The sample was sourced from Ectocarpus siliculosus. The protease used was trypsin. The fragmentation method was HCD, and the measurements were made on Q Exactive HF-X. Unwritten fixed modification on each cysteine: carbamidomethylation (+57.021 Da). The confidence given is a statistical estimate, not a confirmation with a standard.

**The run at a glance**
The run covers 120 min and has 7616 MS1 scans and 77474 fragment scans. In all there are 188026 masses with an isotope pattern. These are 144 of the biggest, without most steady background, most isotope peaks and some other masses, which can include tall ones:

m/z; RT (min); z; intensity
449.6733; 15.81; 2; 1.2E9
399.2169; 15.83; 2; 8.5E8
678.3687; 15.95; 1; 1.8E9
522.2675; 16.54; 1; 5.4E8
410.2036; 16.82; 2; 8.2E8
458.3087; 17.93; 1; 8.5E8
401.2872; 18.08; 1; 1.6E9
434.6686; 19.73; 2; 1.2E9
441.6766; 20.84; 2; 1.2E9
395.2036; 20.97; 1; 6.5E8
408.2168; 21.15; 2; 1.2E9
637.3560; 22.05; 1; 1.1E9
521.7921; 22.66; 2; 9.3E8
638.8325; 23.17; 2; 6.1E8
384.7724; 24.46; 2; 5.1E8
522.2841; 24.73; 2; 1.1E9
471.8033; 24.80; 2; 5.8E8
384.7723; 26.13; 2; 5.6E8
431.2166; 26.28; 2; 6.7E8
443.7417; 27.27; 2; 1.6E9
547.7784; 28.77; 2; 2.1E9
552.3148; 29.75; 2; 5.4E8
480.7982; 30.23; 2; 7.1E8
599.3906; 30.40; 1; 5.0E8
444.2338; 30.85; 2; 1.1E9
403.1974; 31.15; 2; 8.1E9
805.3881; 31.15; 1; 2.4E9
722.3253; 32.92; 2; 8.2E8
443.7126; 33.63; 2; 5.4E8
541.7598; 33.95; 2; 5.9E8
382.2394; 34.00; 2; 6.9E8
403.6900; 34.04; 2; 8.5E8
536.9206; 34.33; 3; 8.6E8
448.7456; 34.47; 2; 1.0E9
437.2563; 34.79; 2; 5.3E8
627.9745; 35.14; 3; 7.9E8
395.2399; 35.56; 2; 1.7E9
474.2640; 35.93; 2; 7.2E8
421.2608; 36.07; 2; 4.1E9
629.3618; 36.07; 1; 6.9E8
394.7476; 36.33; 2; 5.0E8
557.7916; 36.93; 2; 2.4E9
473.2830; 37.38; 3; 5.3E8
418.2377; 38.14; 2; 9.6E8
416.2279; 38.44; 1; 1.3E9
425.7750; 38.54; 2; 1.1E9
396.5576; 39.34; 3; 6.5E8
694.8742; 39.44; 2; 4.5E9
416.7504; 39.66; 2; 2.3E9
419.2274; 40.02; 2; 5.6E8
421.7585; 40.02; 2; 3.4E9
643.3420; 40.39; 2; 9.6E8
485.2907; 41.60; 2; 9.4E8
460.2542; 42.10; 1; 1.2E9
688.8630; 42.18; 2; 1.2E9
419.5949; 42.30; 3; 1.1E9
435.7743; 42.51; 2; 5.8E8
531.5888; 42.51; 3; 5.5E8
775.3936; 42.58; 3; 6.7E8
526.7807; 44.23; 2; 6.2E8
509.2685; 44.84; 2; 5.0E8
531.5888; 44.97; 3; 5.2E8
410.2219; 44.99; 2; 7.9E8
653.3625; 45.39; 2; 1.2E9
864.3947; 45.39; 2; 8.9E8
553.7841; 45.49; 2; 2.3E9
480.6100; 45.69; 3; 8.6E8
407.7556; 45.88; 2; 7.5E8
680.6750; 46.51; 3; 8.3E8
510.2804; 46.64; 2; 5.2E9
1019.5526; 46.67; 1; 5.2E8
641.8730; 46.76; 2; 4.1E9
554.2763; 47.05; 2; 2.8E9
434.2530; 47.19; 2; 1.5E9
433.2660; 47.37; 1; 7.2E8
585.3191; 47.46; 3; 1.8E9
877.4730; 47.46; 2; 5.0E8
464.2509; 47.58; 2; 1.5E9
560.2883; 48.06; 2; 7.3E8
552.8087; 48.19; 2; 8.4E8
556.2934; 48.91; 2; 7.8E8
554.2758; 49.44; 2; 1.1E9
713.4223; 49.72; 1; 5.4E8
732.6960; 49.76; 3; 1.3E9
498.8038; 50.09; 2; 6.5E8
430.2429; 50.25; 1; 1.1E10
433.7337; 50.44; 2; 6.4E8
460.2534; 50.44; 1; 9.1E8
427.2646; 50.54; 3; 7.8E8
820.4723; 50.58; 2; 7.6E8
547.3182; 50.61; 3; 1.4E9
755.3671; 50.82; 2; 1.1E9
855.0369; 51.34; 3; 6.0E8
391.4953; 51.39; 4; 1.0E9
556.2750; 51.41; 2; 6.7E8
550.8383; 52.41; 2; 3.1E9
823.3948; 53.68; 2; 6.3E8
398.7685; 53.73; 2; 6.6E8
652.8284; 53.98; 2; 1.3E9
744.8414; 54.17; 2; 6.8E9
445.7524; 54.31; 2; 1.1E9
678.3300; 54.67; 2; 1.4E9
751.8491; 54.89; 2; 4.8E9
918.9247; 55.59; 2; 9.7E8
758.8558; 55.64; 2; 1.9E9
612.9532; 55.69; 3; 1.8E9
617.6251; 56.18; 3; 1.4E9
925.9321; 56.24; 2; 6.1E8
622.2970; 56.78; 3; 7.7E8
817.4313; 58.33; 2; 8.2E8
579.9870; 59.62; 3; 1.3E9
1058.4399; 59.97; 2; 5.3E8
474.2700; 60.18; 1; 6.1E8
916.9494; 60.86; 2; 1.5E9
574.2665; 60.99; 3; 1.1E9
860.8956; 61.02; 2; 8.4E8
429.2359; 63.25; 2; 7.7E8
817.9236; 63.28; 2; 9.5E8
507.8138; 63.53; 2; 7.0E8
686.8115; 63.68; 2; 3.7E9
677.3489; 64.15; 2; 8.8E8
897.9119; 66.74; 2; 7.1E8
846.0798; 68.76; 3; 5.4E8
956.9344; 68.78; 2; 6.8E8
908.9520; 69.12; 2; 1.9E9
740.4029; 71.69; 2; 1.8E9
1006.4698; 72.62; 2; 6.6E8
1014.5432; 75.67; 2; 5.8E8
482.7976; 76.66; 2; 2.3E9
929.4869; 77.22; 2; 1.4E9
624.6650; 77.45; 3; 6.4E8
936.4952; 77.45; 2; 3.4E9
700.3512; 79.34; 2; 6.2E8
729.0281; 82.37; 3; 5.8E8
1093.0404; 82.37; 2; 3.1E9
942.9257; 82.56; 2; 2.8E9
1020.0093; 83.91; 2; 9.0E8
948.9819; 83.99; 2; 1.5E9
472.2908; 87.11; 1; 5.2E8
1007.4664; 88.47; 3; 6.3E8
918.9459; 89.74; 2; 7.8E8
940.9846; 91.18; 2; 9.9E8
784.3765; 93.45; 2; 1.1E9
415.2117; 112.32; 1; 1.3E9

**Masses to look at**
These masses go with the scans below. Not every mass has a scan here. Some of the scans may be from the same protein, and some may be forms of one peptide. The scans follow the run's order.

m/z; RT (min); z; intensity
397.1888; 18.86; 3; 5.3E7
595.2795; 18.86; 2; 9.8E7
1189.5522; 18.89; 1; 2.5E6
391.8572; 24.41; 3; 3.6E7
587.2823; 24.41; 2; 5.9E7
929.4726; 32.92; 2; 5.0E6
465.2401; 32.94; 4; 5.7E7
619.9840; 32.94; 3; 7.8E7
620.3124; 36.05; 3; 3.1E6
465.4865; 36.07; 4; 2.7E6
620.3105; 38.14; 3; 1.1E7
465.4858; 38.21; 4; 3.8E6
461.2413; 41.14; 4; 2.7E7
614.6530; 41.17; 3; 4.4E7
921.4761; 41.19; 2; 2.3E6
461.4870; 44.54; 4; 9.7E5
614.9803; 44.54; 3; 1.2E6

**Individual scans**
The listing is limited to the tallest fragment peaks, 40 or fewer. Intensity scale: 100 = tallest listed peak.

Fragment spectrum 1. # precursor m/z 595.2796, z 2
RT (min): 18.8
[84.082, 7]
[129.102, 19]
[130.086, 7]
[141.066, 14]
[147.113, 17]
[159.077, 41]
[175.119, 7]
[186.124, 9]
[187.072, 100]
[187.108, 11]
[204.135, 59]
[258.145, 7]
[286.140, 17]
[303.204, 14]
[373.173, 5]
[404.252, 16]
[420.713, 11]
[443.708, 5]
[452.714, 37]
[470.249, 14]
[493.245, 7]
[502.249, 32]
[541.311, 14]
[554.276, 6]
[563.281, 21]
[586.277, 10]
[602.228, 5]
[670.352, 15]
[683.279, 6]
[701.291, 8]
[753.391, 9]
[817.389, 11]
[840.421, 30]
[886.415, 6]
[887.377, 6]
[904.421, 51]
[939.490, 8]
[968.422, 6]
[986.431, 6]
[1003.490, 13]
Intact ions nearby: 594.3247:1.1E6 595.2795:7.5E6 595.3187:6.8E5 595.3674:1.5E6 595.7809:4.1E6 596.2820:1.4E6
Suggested sequence: GEVSM[Oxidation]EHTVGK (near certain)
Protein: Voltage dependent anion channel (VDAC, D8LG27)
Marked peaks: imm(K-NH3) = 84.08 | y1-H2O = 129.10 | y1-NH3 = 130.09 | y1 = 147.11 | a2 = 159.08 | y2-H2O = 186.12 | b2 = 187.07 | y2-NH3 = 187.11 | y2 = 204.14 | a3 = 258.15 | b3 = 286.14 | y3 = 303.20 | b4 = 373.17 | y4 = 404.25 | y8-CH4SO^2 = 420.71 | y8-H2O^2 = 443.71 | y8^2 = 452.71 | y9-CH4SO^2 = 470.25 | y9-H2O^2 = 493.25 | y9^2 = 502.25 | y5 = 541.31 | precursor-CH4SO^2 = 563.28 | precursor-H2O^2 = 586.28 | y6 = 670.35 | y7-CH4SO = 753.39 | y7 = 817.39 | y8-CH4SO = 840.42 | y8-H2O = 886.42 | y8 = 904.42 | y9-CH4SO = 939.49 | b9-H2O = 968.42 | b9 = 986.43 | y9 = 1003.49

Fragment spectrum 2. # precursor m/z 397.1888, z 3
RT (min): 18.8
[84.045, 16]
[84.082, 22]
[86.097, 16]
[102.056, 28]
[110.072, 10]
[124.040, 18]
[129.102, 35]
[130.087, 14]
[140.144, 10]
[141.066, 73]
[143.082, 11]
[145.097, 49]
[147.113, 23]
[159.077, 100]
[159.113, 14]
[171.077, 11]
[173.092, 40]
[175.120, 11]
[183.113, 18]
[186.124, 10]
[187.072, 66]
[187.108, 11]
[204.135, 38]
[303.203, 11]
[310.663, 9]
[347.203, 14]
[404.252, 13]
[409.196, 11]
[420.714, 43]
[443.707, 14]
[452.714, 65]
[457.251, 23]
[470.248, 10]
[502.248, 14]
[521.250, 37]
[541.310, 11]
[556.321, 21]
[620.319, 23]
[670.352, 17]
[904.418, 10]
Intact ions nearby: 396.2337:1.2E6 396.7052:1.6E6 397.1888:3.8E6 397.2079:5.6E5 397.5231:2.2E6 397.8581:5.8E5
Same neutral mass as scan 1, at another charge and at about the same time. Shared peaks include scan 1's y2, y3, y4, y5, y6, y8, y8^2 and y9^2.
Suggested sequence: GEVSM[Oxidation]EHTVGK (near certain)
Protein: Voltage dependent anion channel (VDAC, D8LG27)
Marked peaks: imm(E-H2O) = 84.05 | imm(K-NH3) = 84.08 | imm(E) = 102.06 | imm(H) = 110.07 | y1-H2O = 129.10 | y1-NH3 = 130.09 | y1 = 147.11 | a2 = 159.08 | y2-H2O = 186.12 | b2 = 187.07 | y2-NH3 = 187.11 | y2 = 204.14 | y3 = 303.20 | y4 = 404.25 | y7^2 = 409.20 | y8-CH4SO^2 = 420.71 | y8-H2O^2 = 443.71 | y8^2 = 452.71 | y9-CH4SO^2 = 470.25 | y9^2 = 502.25 | y5 = 541.31 | y6 = 670.35 | y8 = 904.42

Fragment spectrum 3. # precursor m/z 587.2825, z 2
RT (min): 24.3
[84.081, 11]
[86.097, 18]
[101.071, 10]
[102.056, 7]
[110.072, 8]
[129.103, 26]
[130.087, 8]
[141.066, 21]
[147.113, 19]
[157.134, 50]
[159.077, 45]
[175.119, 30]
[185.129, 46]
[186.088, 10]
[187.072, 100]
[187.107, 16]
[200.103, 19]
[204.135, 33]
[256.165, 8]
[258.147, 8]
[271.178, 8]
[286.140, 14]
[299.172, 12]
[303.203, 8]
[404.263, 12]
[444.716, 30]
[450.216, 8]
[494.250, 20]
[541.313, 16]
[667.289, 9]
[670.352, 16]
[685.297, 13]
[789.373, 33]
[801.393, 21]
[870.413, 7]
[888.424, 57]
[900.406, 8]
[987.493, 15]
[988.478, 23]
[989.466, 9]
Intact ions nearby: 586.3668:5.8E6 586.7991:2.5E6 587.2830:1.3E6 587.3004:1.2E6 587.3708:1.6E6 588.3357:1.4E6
Against scan 2, this peptide measures about 15.99 Da lighter. The peaks in common include that scan's b2, y1, y2, y3, y5 and y6. Shifted by that mass, divided by the ion's charge: that scan's y8 to 888.42, y8^2 to 444.72, y9^2 to 494.25.
Suggested sequence: GEVSMEHTVGK (near certain)
Protein: Voltage dependent anion channel (VDAC, D8LG27)
Marked peaks: imm(K-NH3) = 84.08 | imm(E) = 102.06 | imm(H) = 110.07 | y1-H2O = 129.10 | y1-NH3 = 130.09 | y1 = 147.11 | a2 = 159.08 | b2 = 187.07 | y2-NH3 = 187.11 | y2 = 204.14 | a3 = 258.15 | b3 = 286.14 | y3 = 303.20 | y8^2 = 444.72 | y9^2 = 494.25 | y5 = 541.31 | y6 = 670.35 | y7 = 801.39 | y8-H2O = 870.41 | y8 = 888.42 | y9 = 987.49

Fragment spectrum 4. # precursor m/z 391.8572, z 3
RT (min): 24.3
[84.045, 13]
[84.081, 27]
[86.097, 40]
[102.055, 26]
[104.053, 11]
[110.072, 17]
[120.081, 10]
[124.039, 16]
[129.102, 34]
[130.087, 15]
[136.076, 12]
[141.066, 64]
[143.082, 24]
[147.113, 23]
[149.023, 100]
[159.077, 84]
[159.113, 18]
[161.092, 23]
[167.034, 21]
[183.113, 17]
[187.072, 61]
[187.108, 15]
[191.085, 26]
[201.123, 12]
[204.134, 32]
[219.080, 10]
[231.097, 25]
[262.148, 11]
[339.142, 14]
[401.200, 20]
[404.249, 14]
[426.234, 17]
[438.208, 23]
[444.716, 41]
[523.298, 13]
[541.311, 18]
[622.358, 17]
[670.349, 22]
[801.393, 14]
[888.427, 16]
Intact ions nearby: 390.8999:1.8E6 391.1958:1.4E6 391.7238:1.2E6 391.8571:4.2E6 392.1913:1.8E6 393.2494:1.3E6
Same neutral mass as scan 3, at another charge and at about the same time. Shared peaks include scan 3's b2, y1, y2, y5, y6, y7, y8 and y8^2.
Suggested sequence: GEVSMEHTVGK (near certain)
Protein: Voltage dependent anion channel (VDAC, D8LG27)
Marked peaks: imm(E-H2O) = 84.05 | imm(K-NH3) = 84.08 | imm(E) = 102.06 | imm(M) = 104.05 | imm(H) = 110.07 | y1-H2O = 129.10 | y1-NH3 = 130.09 | y1 = 147.11 | a2 = 159.08 | internal TV-H2O = 183.11 | b2 = 187.07 | y2-NH3 = 187.11 | internal SM-CO = 191.09 | internal TV = 201.12 | y2 = 204.13 | internal SM = 219.08 | y7^2 = 401.20 | y4 = 404.25 | y8^2 = 444.72 | y5-H2O = 523.30 | y5 = 541.31 | y6 = 670.35 | y7 = 801.39 | y8 = 888.43

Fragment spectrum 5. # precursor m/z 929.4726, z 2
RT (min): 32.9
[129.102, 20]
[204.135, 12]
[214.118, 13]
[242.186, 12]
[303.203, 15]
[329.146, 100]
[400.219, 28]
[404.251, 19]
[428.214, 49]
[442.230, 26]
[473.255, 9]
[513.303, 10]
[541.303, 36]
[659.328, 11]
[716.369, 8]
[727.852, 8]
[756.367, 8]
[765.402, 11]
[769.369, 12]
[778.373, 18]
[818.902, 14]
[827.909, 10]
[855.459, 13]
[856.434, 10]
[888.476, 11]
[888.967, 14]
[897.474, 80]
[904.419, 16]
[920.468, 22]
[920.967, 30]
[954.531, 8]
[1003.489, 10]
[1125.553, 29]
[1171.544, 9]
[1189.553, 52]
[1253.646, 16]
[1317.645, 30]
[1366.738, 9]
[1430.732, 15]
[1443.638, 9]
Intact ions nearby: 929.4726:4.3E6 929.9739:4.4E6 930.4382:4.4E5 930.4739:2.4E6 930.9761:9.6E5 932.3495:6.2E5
Compared with scan 1, the neutral mass is about 668.39 Da heavier. The peaks in common include scan 1's y2, y3, y4, y8 and y9. Shifted by that mass: scan 1's b2 to 855.46 (b8 here), b3 to 954.53 (b9 here).
Suggested sequence: VNDVLKGEVSM[Oxidation]EHTVGK (near certain)
Protein: Voltage dependent anion channel (VDAC, D8LG27)
Marked peaks: y1-H2O = 129.10 | y2 = 204.14 | b2 = 214.12 | internal LK = 242.19 | y3 = 303.20 | b3 = 329.15 | a4 = 400.22 | y4 = 404.25 | b4 = 428.21 | internal NDVL = 442.23 | a5 = 513.30 | b5 = 541.30 | b12^2 = 659.33 | b13^2 = 727.85 | y14^2 = 765.40 | b14-H2O^2 = 769.37 | b14^2 = 778.37 | b15-H2O^2 = 818.90 | b15^2 = 827.91 | b8 = 855.46 | precursor-CH4SO^2 = 897.47 | y8 = 904.42 | precursor-H2O^2 = 920.47 | precursor-NH3^2 = 920.97 | b9 = 954.53 | y9 = 1003.49 | y11-CH4SO = 1125.55 | y11 = 1189.55 | y12-CH4SO = 1253.65 | b12 = 1317.65 | y13-CH4SO = 1366.74 | y13 = 1430.73

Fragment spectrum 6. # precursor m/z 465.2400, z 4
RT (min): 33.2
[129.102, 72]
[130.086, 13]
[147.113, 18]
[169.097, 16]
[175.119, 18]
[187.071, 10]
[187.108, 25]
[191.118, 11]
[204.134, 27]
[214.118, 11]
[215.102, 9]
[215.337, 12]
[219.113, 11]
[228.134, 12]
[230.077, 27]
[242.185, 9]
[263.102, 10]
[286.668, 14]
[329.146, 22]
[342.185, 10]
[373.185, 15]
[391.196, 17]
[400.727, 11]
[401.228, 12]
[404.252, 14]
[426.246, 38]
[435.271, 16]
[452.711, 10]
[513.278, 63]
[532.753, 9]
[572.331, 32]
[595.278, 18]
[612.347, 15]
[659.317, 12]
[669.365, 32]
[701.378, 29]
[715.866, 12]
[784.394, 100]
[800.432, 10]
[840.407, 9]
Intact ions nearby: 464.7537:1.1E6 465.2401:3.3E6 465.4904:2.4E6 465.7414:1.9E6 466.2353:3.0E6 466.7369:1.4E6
The same neutral mass as scan 5, in a different charge state and at about the same time. Recurring here: scan 5's b2, b3, b12^2, y2 and y4.
Suggested sequence: VNDVLKGEVSM[Oxidation]EHTVGK (near certain)
Protein: Voltage dependent anion channel (VDAC, D8LG27)
Marked peaks: y1-H2O = 129.10 | y1-NH3 = 130.09 | y1 = 147.11 | y2-NH3 = 187.11 | y2 = 204.13 | b2 = 214.12 | b3 = 329.15 | y4 = 404.25 | y8^2 = 452.71 | y11^2 = 595.28 | b12^2 = 659.32 | y13^2 = 715.87

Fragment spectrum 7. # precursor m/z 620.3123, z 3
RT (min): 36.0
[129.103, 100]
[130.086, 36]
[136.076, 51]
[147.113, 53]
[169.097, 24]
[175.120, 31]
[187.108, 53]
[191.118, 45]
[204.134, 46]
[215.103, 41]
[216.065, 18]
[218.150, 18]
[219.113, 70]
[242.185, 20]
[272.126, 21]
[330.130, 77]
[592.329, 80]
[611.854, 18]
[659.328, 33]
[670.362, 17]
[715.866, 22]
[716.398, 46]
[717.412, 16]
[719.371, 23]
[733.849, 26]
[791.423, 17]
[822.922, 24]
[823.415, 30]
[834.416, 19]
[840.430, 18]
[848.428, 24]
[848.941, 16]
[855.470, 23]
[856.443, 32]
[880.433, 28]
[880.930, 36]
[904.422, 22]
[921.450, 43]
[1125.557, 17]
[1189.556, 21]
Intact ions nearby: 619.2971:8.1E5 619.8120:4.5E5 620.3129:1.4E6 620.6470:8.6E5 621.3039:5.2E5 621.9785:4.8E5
Against scan 6, this peptide measures about 0.98 Da heavier. Recurring here: that scan's y1, y2 and y13^2. Shifted by that mass: that scan's b2 to 215.10, b3 to 330.13.
Suggested sequence: VN[Deamidated]DVLKGEVSM[Oxidation]EHTVGK (near certain)
Protein: Voltage dependent anion channel (VDAC, D8LG27)
Marked peaks: y1-H2O = 129.10 | y1-NH3 = 130.09 | y1 = 147.11 | a2 = 187.11 | y2 = 204.13 | b2 = 215.10 | b3 = 330.13 | y12^2 = 659.33 | y13^2 = 715.87 | y15^2 = 822.92 | y16-CH4SO^2 = 848.43 | b8 = 856.44 | y16^2 = 880.43 | y16^2 M+1 = 880.93 | y8 = 904.42 | y11-CH4SO = 1125.56

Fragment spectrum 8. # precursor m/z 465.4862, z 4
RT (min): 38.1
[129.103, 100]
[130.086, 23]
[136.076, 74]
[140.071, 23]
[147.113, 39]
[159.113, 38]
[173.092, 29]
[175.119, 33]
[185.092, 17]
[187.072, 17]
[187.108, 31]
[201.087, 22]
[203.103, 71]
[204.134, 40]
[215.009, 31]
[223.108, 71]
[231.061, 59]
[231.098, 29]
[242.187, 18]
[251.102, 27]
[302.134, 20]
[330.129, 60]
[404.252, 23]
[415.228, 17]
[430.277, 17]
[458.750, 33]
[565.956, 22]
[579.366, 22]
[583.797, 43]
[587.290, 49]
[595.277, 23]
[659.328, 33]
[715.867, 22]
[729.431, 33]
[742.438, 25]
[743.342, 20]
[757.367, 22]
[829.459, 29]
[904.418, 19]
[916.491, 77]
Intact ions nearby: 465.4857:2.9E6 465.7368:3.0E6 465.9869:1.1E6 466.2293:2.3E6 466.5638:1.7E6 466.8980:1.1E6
The same neutral mass as scan 7, at another charge, but 2 min later. Shared peaks include scan 7's b3, y1, y2, y8, y12^2 and y13^2.
Suggested sequence: VN[Deamidated]DVLKGEVSM[Oxidation]EHTVGK (very likely)
Protein: Voltage dependent anion channel (VDAC, D8LG27)
Marked peaks: y1-H2O = 129.10 | y1-NH3 = 130.09 | y1 = 147.11 | a2 = 187.11 | y2 = 204.13 | a3 = 302.13 | b3 = 330.13 | y4 = 404.25 | y16^3 = 587.29 | y11^2 = 595.28 | y12^2 = 659.33 | y13^2 = 715.87 | y8 = 904.42

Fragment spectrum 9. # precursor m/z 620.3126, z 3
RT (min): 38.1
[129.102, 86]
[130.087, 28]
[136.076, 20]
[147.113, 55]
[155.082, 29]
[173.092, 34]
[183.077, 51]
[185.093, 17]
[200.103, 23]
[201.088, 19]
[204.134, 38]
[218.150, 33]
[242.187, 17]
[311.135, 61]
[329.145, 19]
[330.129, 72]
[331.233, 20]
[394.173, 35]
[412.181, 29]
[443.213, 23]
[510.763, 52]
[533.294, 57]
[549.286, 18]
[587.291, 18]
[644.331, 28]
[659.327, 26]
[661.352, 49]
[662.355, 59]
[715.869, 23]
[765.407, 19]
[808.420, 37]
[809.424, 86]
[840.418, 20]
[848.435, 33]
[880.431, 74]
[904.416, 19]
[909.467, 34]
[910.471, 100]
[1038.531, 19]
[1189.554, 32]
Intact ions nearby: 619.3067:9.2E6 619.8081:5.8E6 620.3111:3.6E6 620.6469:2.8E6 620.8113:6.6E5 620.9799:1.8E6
The same neutral mass as scan 8, at another charge and at about the same time. Recurring here: scan 8's b3, y1, y2, y8, y12^2, y13^2 and y16^3.
Suggested sequence: VN[Deamidated]DVLKGEVSM[Oxidation]EHTVGK (very likely); alternatively VN[Deamidated]DVLKGEVSMEH[Oxidation]TVGK (long shot)
The doubt is over which residue is modified.
Protein: Voltage dependent anion channel (VDAC, D8LG27)
Marked peaks, taking the likeliest candidate: y1-H2O = 129.10 | y1-NH3 = 130.09 | y1 = 147.11 | y2 = 204.13 | b3 = 330.13 | internal N[Deamidated]DVL = 443.21 | y16^3 = 587.29 | y12^2 = 659.33 | y13^2 = 715.87 | y14^2 = 765.41 | y8-CH4SO = 840.42 | y16-CH4SO^2 = 848.44 | y16^2 = 880.43 | y8 = 904.42

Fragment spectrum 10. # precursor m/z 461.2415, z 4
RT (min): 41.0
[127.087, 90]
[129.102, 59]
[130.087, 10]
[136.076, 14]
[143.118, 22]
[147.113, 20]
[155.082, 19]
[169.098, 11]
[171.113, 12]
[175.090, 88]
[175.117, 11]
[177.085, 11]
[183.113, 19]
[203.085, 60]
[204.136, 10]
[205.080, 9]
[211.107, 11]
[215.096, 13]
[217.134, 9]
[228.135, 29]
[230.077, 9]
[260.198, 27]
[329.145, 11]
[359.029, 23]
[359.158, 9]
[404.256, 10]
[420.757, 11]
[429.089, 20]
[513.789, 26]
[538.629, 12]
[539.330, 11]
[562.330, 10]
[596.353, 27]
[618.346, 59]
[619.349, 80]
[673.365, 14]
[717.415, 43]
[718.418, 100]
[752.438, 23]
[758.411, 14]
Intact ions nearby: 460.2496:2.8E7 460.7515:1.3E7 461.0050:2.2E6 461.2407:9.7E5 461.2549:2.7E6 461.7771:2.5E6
Relative to scan 5, the neutral mass is about 15.99 Da lighter. Recurring here: scan 5's b3, y2 and y4.
Suggested sequence: VNDVLKGEVSMEHTVGK (very likely)
Protein: Voltage dependent anion channel (VDAC, D8LG27)
Marked peaks: y1-H2O = 129.10 | y1-NH3 = 130.09 | y1 = 147.11 | y2 = 204.14 | b3 = 329.15 | y4 = 404.26
Probable second peptide in the scan: AVGVGPGIPR [z=2] - b2 = 171.11 | b3 = 228.14 | y5 = 539.33 | y6 = 596.35 | y8 = 752.44

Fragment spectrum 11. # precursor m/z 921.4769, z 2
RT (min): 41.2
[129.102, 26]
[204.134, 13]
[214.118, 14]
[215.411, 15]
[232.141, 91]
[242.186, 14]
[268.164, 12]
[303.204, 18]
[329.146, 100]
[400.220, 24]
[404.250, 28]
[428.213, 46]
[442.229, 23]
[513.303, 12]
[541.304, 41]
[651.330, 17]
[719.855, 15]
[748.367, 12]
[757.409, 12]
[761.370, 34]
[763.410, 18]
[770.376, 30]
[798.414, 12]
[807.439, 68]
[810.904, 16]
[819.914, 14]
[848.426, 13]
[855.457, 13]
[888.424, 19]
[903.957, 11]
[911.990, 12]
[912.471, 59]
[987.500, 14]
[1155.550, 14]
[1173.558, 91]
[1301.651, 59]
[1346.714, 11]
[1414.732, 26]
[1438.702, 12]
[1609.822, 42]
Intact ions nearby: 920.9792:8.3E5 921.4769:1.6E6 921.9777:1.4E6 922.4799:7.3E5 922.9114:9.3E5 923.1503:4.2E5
The same neutral mass as scan 10, in a different charge state and at about the same time. Recurring here: that scan's b3, y2 and y4.
Suggested sequence: VNDVLKGEVSMEHTVGK (near certain)
Protein: Voltage dependent anion channel (VDAC, D8LG27)
Marked peaks: y1-H2O = 129.10 | y2 = 204.13 | b2 = 214.12 | internal LK = 242.19 | y3 = 303.20 | b3 = 329.15 | a4 = 400.22 | y4 = 404.25 | b4 = 428.21 | internal NDVL = 442.23 | a5 = 513.30 | b5 = 541.30 | b12^2 = 651.33 | b13^2 = 719.86 | y14^2 = 757.41 | b14-H2O^2 = 761.37 | b14^2 = 770.38 | b15-H2O^2 = 810.90 | b15^2 = 819.91 | b16^2 = 848.43 | b8 = 855.46 | y8 = 888.42 | precursor-H2O^2 = 912.47 | y9 = 987.50 | y11 = 1173.56 | b12 = 1301.65 | y13 = 1414.73 | b13 = 1438.70

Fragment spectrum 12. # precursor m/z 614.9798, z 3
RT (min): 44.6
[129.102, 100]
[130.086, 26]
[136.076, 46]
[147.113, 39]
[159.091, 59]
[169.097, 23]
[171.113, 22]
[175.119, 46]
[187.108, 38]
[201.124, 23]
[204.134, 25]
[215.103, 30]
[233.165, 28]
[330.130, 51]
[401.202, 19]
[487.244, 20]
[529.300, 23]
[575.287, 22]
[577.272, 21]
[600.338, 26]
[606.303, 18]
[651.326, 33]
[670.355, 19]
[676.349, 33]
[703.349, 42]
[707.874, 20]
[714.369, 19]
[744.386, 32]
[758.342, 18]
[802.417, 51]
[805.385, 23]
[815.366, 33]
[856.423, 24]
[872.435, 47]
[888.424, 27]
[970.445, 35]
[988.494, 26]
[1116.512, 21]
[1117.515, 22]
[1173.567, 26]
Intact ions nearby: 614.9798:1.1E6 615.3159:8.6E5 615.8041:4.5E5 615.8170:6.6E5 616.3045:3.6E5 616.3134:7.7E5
Against scan 11, the neutral mass is about 0.98 Da heavier. Shared peaks include scan 11's y2 and y8. Shifted by that mass: scan 11's b2 to 215.10, b3 to 330.13.
Suggested sequence: VN[Deamidated]DVLKGEVSMEHTVGK (near certain)
Protein: Voltage dependent anion channel (VDAC, D8LG27)
Marked peaks: y1-H2O = 129.10 | y1-NH3 = 130.09 | y1 = 147.11 | a2 = 187.11 | y2 = 204.13 | b2 = 215.10 | b3 = 330.13 | y7^2 = 401.20 | y12^2 = 651.33 | y6 = 670.36 | y13^2 = 707.87 | y16^2 = 872.44 | y8 = 888.42

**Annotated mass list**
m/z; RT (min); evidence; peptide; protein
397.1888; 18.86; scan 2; GEVSM[Oxidation]EHTVGK; VDAC
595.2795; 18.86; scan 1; GEVSM[Oxidation]EHTVGK; VDAC
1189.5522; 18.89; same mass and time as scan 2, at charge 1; GEVSM[Oxidation]EHTVGK; VDAC
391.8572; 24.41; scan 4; GEVSMEHTVGK; VDAC
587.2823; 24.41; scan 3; GEVSMEHTVGK; VDAC
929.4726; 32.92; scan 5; VNDVLKGEVSM[Oxidation]EHTVGK; VDAC
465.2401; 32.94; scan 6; VNDVLKGEVSM[Oxidation]EHTVGK; VDAC
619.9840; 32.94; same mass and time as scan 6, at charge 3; VNDVLKGEVSM[Oxidation]EHTVGK; VDAC
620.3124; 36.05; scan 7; VN[Deamidated]DVLKGEVSM[Oxidation]EHTVGK; VDAC
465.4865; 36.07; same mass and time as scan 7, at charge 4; VN[Deamidated]DVLKGEVSM[Oxidation]EHTVGK; VDAC
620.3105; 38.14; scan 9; VN[Deamidated]DVLKGEVSM[Oxidation]EHTVGK (site uncertain); VDAC
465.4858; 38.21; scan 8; VN[Deamidated]DVLKGEVSM[Oxidation]EHTVGK; VDAC
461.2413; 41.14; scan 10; VNDVLKGEVSMEHTVGK; VDAC
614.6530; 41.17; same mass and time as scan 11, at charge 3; VNDVLKGEVSMEHTVGK; VDAC
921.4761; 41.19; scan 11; VNDVLKGEVSMEHTVGK; VDAC
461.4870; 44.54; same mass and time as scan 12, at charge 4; VN[Deamidated]DVLKGEVSMEHTVGK; VDAC
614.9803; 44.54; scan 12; VN[Deamidated]DVLKGEVSMEHTVGK; VDAC

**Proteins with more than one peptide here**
- Scans 1, 2, 3, 4, 5, 6, 7, 8, 9, 10, 11 and 12: 2 peptides of Voltage dependent anion channel (VDAC, D8LG27). These scans cover residues 144-160 of its 320 residues.